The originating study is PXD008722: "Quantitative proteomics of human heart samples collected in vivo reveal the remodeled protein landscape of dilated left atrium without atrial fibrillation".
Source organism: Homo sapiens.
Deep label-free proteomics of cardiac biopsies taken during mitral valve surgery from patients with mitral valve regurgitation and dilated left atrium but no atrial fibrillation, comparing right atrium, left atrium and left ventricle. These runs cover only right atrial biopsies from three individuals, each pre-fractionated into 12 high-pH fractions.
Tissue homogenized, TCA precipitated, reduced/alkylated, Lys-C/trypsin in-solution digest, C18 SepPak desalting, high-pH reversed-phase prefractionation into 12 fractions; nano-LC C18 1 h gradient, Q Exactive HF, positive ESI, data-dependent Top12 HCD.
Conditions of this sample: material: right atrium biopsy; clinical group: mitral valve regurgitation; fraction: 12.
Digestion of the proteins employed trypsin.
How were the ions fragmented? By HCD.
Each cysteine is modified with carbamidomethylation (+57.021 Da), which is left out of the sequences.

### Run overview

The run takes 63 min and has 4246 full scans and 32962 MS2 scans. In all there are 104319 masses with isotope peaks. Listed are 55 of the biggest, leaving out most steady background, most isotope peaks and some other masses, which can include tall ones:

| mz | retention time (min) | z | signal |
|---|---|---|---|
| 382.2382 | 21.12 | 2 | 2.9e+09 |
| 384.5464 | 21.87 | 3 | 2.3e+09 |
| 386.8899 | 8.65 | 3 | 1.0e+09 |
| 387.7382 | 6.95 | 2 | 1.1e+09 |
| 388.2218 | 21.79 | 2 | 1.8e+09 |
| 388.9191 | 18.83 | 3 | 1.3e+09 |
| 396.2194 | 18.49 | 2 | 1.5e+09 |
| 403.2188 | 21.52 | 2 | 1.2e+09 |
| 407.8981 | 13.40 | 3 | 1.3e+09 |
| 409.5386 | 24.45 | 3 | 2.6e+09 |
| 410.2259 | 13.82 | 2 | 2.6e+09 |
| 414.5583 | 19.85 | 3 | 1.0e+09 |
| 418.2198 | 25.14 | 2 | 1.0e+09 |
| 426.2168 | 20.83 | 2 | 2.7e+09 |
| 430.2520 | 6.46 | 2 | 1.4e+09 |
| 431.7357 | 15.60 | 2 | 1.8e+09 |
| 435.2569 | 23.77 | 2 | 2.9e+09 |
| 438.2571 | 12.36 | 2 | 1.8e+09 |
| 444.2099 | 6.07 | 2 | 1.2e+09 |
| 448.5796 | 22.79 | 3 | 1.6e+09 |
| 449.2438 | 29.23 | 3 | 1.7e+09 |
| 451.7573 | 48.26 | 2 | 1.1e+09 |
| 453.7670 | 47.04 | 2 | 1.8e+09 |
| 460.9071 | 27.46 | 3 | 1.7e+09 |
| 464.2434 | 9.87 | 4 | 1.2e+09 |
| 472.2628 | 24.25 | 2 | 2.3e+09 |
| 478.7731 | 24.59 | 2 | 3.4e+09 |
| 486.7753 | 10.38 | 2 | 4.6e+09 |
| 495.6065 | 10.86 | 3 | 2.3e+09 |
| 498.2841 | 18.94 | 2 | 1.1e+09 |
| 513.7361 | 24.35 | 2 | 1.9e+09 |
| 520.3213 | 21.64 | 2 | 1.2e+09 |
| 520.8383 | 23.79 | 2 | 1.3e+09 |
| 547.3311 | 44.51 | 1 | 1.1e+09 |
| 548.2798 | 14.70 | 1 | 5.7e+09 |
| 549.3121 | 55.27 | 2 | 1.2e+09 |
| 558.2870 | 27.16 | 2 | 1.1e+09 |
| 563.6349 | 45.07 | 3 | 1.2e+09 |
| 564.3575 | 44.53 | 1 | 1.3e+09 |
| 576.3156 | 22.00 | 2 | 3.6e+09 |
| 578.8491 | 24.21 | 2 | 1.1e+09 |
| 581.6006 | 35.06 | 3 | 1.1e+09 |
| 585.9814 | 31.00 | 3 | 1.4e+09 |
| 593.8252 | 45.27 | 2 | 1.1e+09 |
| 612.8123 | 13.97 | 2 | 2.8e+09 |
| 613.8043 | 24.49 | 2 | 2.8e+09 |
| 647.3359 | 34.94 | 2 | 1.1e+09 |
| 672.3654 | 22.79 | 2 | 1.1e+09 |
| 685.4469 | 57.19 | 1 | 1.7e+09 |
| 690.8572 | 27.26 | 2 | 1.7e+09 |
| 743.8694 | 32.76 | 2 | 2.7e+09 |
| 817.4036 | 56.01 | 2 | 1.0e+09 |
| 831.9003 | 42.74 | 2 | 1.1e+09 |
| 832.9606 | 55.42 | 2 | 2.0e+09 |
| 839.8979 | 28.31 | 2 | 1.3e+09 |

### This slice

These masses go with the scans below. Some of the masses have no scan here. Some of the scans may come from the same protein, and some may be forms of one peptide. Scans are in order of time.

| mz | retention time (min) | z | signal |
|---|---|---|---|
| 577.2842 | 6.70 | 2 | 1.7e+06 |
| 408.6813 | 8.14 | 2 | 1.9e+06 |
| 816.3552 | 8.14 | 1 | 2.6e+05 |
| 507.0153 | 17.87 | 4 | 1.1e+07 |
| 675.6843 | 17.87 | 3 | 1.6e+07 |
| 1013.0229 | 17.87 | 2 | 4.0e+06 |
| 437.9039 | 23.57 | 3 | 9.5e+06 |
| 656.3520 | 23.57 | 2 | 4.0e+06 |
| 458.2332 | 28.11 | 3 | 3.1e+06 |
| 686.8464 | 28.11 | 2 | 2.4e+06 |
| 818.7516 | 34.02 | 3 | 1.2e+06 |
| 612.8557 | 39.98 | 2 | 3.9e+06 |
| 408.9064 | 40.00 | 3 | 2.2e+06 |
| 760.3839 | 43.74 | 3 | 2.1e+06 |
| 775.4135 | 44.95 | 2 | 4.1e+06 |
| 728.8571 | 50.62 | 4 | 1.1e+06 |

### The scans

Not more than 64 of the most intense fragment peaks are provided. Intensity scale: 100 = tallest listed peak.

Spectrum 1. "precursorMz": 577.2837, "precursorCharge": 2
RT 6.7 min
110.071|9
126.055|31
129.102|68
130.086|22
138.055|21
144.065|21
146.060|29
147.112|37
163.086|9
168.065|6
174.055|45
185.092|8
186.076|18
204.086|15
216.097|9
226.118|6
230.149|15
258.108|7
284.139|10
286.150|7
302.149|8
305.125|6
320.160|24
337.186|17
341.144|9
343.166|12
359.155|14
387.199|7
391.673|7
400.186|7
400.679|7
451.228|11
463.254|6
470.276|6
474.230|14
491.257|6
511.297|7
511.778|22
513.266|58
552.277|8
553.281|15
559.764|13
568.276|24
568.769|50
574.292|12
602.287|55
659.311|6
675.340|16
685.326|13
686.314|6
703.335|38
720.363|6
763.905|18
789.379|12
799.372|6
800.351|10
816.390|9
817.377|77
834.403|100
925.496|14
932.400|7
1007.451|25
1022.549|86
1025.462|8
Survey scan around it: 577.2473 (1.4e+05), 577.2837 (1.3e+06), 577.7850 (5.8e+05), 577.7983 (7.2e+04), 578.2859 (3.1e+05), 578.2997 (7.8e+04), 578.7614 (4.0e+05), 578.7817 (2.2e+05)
Annotation:
- 147.112: y1 +K
- 337.186: y2 +W(kyn)
- 451.228: y3 +N
- 552.277: y4 +T
- 286.150: b2 +RE
- 387.199: b3 +T
- 474.230: b4 +S
- 602.287: b5 +Q
- 703.335: b6 +T
- 817.377: b7 +N
- 1007.451: b8 +W(kyn)
- 129.102: y1-18
- 130.086: y1-17
- 320.160: y2-17
- 685.326: b6-18
- 686.314: b6-17
- 343.166: b6-18^2
- 799.372: b7-18
- 800.351: b7-17
- 400.186: b7-18^2
- 400.679: b7-17^2
- 574.292: a5
- 675.340: a6
- 789.379: a7
- 568.276: p-18^2
- 568.769: p-17^2
Putative peptide: RETSQTNW(kyn)K
Conf.: high, 90%
Protein: Titin (TTN, Q8WZ42)

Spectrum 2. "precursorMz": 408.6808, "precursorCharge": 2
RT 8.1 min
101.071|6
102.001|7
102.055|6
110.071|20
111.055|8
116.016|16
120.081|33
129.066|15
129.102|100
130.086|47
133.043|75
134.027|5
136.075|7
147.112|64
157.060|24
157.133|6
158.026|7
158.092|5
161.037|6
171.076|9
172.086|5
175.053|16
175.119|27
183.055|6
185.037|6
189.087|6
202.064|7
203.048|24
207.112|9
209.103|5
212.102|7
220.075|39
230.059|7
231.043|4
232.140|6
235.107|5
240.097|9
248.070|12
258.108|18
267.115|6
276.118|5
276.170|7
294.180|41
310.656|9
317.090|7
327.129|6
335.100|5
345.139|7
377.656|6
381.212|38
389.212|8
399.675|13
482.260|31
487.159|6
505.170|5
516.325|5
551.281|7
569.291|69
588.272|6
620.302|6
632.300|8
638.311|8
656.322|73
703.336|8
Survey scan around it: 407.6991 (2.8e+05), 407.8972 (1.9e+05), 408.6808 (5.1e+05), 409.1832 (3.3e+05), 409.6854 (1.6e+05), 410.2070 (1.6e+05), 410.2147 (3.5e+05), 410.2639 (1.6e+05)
Annotation:
- 147.112: y1 +K
- 294.180: y2 +F
- 381.212: y3 +S
- 482.260: y4 +T
- 569.291: y5 +S
- 656.322: y6 +S
- 248.070: b2 +CS
- 335.100: b3 +S
- 129.102: y1-18
- 130.086: y1-17
- 276.170: y2-18
- 551.281: y5-18
- 638.311: y6-18
- 230.059: b2-18
- 317.090: b3-18
- 505.170: b5-18
- 133.043: a1
- 220.075: a2
- 399.675: p-18^2
- 171.076: int ST-18
- 189.087: int ST
- 207.112: int SF-28
- 235.107: int SF
- 258.108: int SST-18
- 276.118: int SST
- 120.081: immonium F
Putative peptide: CSSTSFK
Conf.: very high, 99%
Protein: Titin (TTN, Q8WZ42)

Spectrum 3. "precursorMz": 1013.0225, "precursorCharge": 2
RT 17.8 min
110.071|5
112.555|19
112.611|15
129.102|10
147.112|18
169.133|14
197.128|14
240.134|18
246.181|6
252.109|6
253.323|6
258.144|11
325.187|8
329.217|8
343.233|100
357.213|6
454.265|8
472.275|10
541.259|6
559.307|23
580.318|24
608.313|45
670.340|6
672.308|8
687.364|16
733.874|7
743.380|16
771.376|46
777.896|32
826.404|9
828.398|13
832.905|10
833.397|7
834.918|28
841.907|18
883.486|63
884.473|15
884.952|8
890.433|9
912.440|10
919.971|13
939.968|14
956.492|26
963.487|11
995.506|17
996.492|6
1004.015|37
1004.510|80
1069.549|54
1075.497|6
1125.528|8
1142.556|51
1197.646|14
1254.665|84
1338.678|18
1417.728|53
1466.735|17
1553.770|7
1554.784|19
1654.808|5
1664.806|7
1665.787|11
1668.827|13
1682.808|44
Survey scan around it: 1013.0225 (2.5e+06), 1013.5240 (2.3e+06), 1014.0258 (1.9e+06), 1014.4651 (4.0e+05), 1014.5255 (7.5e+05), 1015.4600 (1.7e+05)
Annotation:
- 147.112: y1 +K
- 246.181: y2 +V
- 343.233: y3 +P
- 472.275: y4 +E
- 559.307: y5 +S
- 687.364: y6 +Q
- 883.486: y8 +PV
- 1069.549: y10 +GE
- 1197.646: y11 +K
- 1254.665: y12 +G
- 1417.728: y13 +Y
- 1554.784: y14 +H
- 777.896: y14^2
- 1668.827: y15 +N
- 834.918: y15^2
- 919.971: y17^2 +AV
- 963.487: y18^2 +S
- 258.144: b3 +VSA
- 357.213: b4 +V
- 608.313: b6 +NH
- 771.376: b7 +Y
- 828.398: b8 +G
- 956.492: b9 +K
- 1142.556: b11 +GE
- 1338.678: b13 +PV
- 1466.735: b14 +Q
- 733.874: b14^2
- 1553.770: b15 +S
- 1682.808: b16 +E
- 841.907: b16^2
- 890.433: b17^2 +P
- 939.968: b18^2 +V
- 129.102: y1-18
- 454.265: y4-18
- 670.340: y6-17
- 826.404: y15-17^2
- 240.134: b3-18
- 995.506: b10-18
- 996.492: b10-17
- 1125.528: b11-17
- 1664.806: b16-18
- 1665.787: b16-17
- 832.905: b16-18^2
- 833.397: b16-17^2
- 329.217: a4
- 580.318: a6
- 743.380: a7
- 1654.808: a16
- 1004.015: p-18^2
- 1004.510: p-17^2
- 169.133: int PV-28
- 197.128: int PV
- 252.109: int NH
- 325.187: int PVQ
- 541.259: int PVQSE
- 110.071: immonium H
Putative peptide: VSAVNHYGKGEPVQSEPVK
Conf.: very high, 99%
Protein: Titin (TTN, Q8WZ42)

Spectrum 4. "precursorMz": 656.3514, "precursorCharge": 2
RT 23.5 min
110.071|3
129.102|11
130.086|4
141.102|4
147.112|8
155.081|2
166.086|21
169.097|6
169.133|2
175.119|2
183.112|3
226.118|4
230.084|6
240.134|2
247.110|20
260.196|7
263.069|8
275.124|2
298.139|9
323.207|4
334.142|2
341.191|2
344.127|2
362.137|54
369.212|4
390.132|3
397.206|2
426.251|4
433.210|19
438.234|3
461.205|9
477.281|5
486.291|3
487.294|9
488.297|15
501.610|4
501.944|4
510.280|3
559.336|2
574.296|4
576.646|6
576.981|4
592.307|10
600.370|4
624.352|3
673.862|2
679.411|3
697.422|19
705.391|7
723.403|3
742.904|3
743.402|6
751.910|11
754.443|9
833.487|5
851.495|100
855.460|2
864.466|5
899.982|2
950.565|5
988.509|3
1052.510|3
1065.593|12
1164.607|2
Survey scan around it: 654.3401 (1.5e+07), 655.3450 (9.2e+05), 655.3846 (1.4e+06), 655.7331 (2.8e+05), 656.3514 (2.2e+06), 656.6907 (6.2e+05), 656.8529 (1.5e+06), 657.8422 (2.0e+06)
Annotation:
- 147.112: y1 +K
- 260.196: y2 +L
- 600.370: y5 +PKD
- 697.422: y6 +P
- 754.443: y7 +G
- 851.495: y8 +P
- 426.251: y8^2
- 950.565: y9 +V
- 1065.593: y10 +D
- 247.110: b2 +VM(ox)
- 362.137: b3 +D
- 461.205: b4 +V
- 1052.510: b10
- 129.102: y1-18
- 130.086: y1-17
- 486.291: y4-17
- 679.411: y6-18
- 369.212: y7-17^2
- 833.487: y8-18
- 183.112: b2-64
- 298.139: b3-64
- 344.127: b3-18
- 397.206: b4-64
- 988.509: b10-64
- 574.296: b11-18^2
- 334.142: a3
- 433.210: a4
- 624.352: p-64^2
- 155.081: int PG
- 263.069: int M(ox)D
- 323.207: int PPK
- 438.234: int PPKD
- 477.281: int PGPPK
- 592.307: int PGPPKD
Putative peptide: VM(ox)DVPGPPKDLK
Conf.: very high, 99%
Protein: Titin (TTN, Q8WZ42)

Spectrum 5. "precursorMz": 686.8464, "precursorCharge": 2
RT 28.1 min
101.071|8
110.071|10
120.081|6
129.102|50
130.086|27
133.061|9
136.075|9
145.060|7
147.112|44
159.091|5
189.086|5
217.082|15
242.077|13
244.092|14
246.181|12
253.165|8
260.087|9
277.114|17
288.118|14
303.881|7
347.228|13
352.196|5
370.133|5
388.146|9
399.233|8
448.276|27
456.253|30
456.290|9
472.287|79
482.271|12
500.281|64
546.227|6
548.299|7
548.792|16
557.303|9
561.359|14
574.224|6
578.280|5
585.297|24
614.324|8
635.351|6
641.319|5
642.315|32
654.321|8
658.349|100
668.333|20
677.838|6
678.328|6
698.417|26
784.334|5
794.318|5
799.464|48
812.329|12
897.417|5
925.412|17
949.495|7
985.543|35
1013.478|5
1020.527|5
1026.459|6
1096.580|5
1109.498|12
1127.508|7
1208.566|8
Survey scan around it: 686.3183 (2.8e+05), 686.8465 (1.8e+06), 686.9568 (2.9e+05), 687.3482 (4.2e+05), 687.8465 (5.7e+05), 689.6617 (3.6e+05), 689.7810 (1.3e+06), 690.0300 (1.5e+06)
Annotation:
- 147.112: y1 +K
- 246.181: y2 +V
- 347.228: y3 +T
- 448.276: y4 +T
- 561.359: y5 +I
- 698.417: y6 +H
- 799.464: y7 +T
- 985.543: y8 +W
- 557.303: y9^2 +Q
- 145.060: b2 +GS
- 260.087: b3 +D
- 388.146: b4 +Q
- 574.224: b5 +W
- 812.329: b7 +TH
- 925.412: b8 +I
- 1026.459: b9 +T
- 1127.508: b10 +T
- 129.102: y1-18
- 130.086: y1-17
- 1096.580: y9-17
- 548.299: y9-18^2
- 548.792: y9-17^2
- 242.077: b3-18
- 370.133: b4-18
- 794.318: b7-18
- 1109.498: b10-18
- 1208.566: b11-18
- 546.227: a5
- 784.334: a7
- 897.417: a8
- 677.838: p-18^2
- 678.328: p-17^2
- 244.092: int DQ
- 352.196: int THI
- 101.071: immonium Q
- 110.071: immonium H
- 159.091: immonium W
Putative peptide: GSDQWTHITTVK
Conf.: very high, 99%
Protein: Titin (TTN, Q8WZ42)

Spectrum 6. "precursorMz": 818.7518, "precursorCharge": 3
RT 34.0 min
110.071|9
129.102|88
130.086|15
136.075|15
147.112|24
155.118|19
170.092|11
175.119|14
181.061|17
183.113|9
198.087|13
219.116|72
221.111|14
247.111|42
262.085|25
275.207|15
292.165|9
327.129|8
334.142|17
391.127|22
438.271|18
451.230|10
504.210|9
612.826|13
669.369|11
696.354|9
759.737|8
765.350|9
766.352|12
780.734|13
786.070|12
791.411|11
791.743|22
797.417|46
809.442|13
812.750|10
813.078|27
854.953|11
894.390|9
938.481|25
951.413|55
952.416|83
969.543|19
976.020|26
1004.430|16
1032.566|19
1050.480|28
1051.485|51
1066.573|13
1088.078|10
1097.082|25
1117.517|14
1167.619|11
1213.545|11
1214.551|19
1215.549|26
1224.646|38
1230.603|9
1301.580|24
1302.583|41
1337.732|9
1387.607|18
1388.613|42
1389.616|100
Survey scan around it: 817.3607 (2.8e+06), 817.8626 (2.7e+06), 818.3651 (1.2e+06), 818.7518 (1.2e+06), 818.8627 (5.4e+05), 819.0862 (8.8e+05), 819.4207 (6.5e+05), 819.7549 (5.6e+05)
Annotation: -
Putative peptide: unidentified

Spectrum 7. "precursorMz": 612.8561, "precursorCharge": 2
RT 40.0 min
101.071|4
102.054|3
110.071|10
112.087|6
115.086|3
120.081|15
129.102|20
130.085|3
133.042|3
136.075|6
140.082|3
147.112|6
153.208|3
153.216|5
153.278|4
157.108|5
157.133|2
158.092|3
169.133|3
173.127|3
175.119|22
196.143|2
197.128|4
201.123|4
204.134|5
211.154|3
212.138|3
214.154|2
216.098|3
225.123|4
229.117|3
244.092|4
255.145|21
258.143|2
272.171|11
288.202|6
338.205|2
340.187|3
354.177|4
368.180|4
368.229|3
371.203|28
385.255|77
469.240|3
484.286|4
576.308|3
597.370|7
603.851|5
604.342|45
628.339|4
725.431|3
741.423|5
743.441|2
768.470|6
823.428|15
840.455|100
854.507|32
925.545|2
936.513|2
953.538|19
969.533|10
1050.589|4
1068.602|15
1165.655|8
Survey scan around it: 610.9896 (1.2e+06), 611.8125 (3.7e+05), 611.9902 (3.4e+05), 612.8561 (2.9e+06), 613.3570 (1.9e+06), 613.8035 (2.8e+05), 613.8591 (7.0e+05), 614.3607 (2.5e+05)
Annotation:
- 175.119: y1 +R
- 272.171: y2 +P
- 385.255: y3 +L
- 628.339: y5 +QD
- 741.423: y6 +I
- 854.507: y7 +L
- 969.533: y8 +D
- 1068.602: y9 +V
- 371.203: b3 +RVD
- 484.286: b4 +L
- 597.370: b5 +I
- 725.431: b6 +Q
- 840.455: b7 +D
- 953.538: b8 +L
- 1050.589: b9 +P
- 157.108: y1-18
- 158.092: y1-17
- 255.145: y2-17
- 368.229: y3-17
- 354.177: b3-17
- 823.428: b7-17
- 936.513: b8-17
- 925.545: a8
- 603.851: p-18^2
- 604.342: p-17^2
- 201.123: int DL-28
- 216.098: int QD-28
- 229.117: int DL
- 244.092: int QD
- 101.071: immonium Q
- 112.087: immonium R-17
Putative peptide: RVDLIQDLPR
Conf.: very high, 99%
Protein: Titin (TTN, Q8WZ42)

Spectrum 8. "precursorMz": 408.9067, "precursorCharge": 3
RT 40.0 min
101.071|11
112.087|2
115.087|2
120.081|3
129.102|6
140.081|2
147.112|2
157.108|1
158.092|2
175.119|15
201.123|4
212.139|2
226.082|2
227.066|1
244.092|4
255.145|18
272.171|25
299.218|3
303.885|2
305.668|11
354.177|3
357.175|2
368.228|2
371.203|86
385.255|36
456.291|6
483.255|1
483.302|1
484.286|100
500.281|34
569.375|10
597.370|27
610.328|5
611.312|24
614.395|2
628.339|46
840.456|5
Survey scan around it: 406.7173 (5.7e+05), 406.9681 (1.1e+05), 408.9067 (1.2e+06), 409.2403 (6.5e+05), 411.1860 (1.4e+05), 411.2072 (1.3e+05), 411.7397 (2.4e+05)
Same neutral mass as scan 7, at another charge and at about the same time. Recurring here: that scan's b3, b4, b5, b7, y1, y2, y3 and y5.
Annotation:
- 175.119: y1 +R
- 272.171: y2 +P
- 385.255: y3 +L
- 500.281: y4 +D
- 628.339: y5 +Q
- 371.203: b3 +RVD
- 484.286: b4 +L
- 597.370: b5 +I
- 840.456: b7 +QD
- 157.108: y1-18
- 158.092: y1-17
- 255.145: y2-17
- 368.228: y3-17
- 483.255: y4-17
- 610.328: y5-18
- 611.312: y5-17
- 305.668: y5-18^2
- 120.081: b2-17^2
- 354.177: b3-17
- 456.291: a4
- 569.375: a5
- 244.092: int QD
- 357.175: int IQD
- 101.071: immonium Q
- 112.087: immonium R-17
Putative peptide: RVDLIQDLPR
Conf.: very high, 99%
Protein: Titin (TTN, Q8WZ42)

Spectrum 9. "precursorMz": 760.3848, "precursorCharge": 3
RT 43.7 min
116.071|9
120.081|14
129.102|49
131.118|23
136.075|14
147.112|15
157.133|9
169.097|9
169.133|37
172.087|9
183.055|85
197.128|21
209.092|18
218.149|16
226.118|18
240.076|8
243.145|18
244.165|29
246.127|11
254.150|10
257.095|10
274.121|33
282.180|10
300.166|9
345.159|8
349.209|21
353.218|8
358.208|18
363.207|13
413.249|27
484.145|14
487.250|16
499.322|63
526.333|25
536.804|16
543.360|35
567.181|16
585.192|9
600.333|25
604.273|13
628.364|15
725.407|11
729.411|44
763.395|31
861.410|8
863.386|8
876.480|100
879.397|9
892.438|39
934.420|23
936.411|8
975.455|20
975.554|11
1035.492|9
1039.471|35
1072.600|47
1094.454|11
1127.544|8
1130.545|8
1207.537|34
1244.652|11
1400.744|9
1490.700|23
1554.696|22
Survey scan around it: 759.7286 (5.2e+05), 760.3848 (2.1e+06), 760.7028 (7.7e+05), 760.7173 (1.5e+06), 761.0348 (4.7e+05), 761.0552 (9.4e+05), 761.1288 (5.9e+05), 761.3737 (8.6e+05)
Annotation:
- 147.112: y1 +K
- 218.149: y2 +A
- 499.322: y5 +PAI
- 628.364: y6 +E
- 729.411: y7 +T
- 876.480: y8 +F
- 975.554: y9 +V
- 1072.600: y10 +P
- 536.804: y10^2
- 1244.652: y12 +GD
- 1400.744: y14 +GV
- 274.121: b2 +IC
- 345.159: b3 +A
- 879.397: b7
- 1035.492: b9 +GV
- 1207.537: b11 +GD
- 604.273: b11^2
- 129.102: y1-18
- 246.127: a2
- 282.180: int PAI
- 353.218: int PAIA
- 120.081: immonium F
- 136.075: immonium Y
Putative peptide: ICAENKYGVGDPVFTEPAIAK
Conf.: very high, 99%
Protein: Titin (TTN, Q8WZ42)

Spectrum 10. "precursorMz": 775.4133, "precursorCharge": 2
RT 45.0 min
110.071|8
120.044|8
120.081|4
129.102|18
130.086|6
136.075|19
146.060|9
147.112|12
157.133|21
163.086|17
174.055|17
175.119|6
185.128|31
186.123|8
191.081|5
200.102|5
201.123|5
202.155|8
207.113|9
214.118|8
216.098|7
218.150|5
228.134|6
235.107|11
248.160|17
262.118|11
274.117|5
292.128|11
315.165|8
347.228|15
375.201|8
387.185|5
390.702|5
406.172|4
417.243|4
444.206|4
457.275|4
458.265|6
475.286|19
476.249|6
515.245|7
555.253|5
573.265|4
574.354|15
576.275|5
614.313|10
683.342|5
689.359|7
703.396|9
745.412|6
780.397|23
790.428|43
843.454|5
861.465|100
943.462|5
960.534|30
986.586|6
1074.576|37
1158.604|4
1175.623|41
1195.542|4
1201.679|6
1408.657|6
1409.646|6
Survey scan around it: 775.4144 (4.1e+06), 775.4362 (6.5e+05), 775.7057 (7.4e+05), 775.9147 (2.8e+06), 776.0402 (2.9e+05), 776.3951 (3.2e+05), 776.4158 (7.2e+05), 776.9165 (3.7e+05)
Annotation:
- 147.112: y1 +K
- 248.160: y2 +T
- 347.228: y3 +V
- 475.286: y4 +Q
- 574.354: y5 +V
- 703.396: y6 +E
- 790.428: y7 +S
- 861.465: y8 +A
- 960.534: y9 +V
- 1074.576: y10 +N
- 1175.623: y11 +T
- 185.128: b2 +LA
- 375.201: b3 +W(kyn)
- 476.249: b4 +T
- 689.359: b6 +NV
- 129.102: y1-18
- 130.086: y1-17
- 457.275: y4-18
- 843.454: y8-18
- 1158.604: y11-17
- 573.265: b5-17
- 157.133: a2
- 186.123: int NV-28
- 201.123: int VT
- 214.118: int NV
- 216.098: int TN
- 228.134: int VQ
- 262.118: int AW(kyn)
- 274.117: int W(kyn)T-18
- 292.128: int W(kyn)T
- 315.165: int TNV
- 387.185: int VASE
- 406.172: int W(kyn)TN
- 444.206: int SEVQ
Putative peptide: LAW(kyn)TNVASEVQVTK
Conf.: high, 90%
Protein: Titin (TTN, Q8WZ42)

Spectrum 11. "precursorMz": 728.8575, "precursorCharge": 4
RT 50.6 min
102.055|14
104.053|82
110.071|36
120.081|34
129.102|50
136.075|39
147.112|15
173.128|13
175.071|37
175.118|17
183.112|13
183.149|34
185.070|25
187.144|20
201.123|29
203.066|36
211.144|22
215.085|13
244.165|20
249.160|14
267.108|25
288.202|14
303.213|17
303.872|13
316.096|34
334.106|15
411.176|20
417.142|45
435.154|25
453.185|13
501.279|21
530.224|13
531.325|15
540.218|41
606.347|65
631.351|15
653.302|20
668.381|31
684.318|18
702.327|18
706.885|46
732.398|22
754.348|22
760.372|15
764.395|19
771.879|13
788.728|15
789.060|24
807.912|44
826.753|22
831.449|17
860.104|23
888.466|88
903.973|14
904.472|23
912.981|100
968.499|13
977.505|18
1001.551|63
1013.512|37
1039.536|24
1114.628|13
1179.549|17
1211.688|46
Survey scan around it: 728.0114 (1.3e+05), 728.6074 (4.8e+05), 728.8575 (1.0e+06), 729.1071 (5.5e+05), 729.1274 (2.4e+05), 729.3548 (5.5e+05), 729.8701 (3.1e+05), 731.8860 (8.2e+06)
Annotation:
- 147.112: y1 +K
- 303.213: y2 +R
- 531.325: y4 +VE
- 668.381: y5 +H
- 831.449: y6 +Y
- 888.466: y7 +G
- 1001.551: y8 +L
- 501.279: y8^2
- 1114.628: y9 +I
- 1211.688: y10 +P
- 606.347: y10^2
- 706.885: y13^2 +GGS
- 764.395: y14^2 +D
- 807.912: y15^2 +S
- 912.981: y17^2 +PL
- 977.505: y18^2 +E
- 788.728: y21^3 +SWH
- 860.104: y23^3 +TI
- 203.066: b2 +DS
- 334.106: b3 +M
- 435.154: b4 +T
- 129.102: y1-18
- 903.973: y17-18^2
- 904.472: y17-17^2
- 968.499: y18-18^2
- 316.096: b3-18
- 417.142: b4-18
- 530.224: b5-18
- 175.071: a2
- 173.128: int IS-28
- 183.112: int IS-18
- 183.149: int PL-28
- 201.123: int IS
- 211.144: int PL
- 267.108: int HE
- 411.176: int SWH
- 453.185: int WHE
- 540.218: int SWHE
- 102.055: immonium E
- 104.053: immonium M
- 110.071: immonium H
- 136.075: immonium Y
- 789.060: y21^3+i
Putative peptide: DSMTISWHEPLSDGGSPILGYHVERK isolated at M+1
Conf.: very high, 99%
Protein: Titin (TTN, Q8WZ42)

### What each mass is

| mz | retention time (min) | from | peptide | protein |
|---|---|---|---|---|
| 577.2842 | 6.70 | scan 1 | RETSQTNW(kyn)K | TTN |
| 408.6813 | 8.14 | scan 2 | CSSTSFK | TTN |
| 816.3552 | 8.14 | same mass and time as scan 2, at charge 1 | CSSTSFK | TTN |
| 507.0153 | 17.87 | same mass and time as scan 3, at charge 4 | VSAVNHYGKGEPVQSEPVK | TTN |
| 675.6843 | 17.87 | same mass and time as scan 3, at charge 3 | VSAVNHYGKGEPVQSEPVK | TTN |
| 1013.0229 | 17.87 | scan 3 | VSAVNHYGKGEPVQSEPVK | TTN |
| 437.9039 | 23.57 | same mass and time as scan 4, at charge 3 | VM(ox)DVPGPPKDLK | TTN |
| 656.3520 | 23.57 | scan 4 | VM(ox)DVPGPPKDLK | TTN |
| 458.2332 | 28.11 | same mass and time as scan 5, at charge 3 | GSDQWTHITTVK | TTN |
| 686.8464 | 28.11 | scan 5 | GSDQWTHITTVK | TTN |
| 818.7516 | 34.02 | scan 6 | unknown | - |
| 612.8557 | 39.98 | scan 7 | RVDLIQDLPR | TTN |
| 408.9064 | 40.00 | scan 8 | RVDLIQDLPR | TTN |
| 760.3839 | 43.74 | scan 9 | ICAENKYGVGDPVFTEPAIAK | TTN |
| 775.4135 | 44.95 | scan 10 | LAW(kyn)TNVASEVQVTK | TTN |
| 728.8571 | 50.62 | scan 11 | DSMTISWHEPLSDGGSPILGYHVERK isolated at M+1 | TTN |

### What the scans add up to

- Scans 1, 2, 3, 4, 5, 7, 8, 9, 10 and 11: 9 peptides of Titin (TTN, Q8WZ42). These scans cover residues 16835-16846, 18881-18890, 20389-20409, 21473-21491, 21934-21945, 22200-22225, 22527-22540, 28346-28352 and 28624-28632 of its 34350 residues.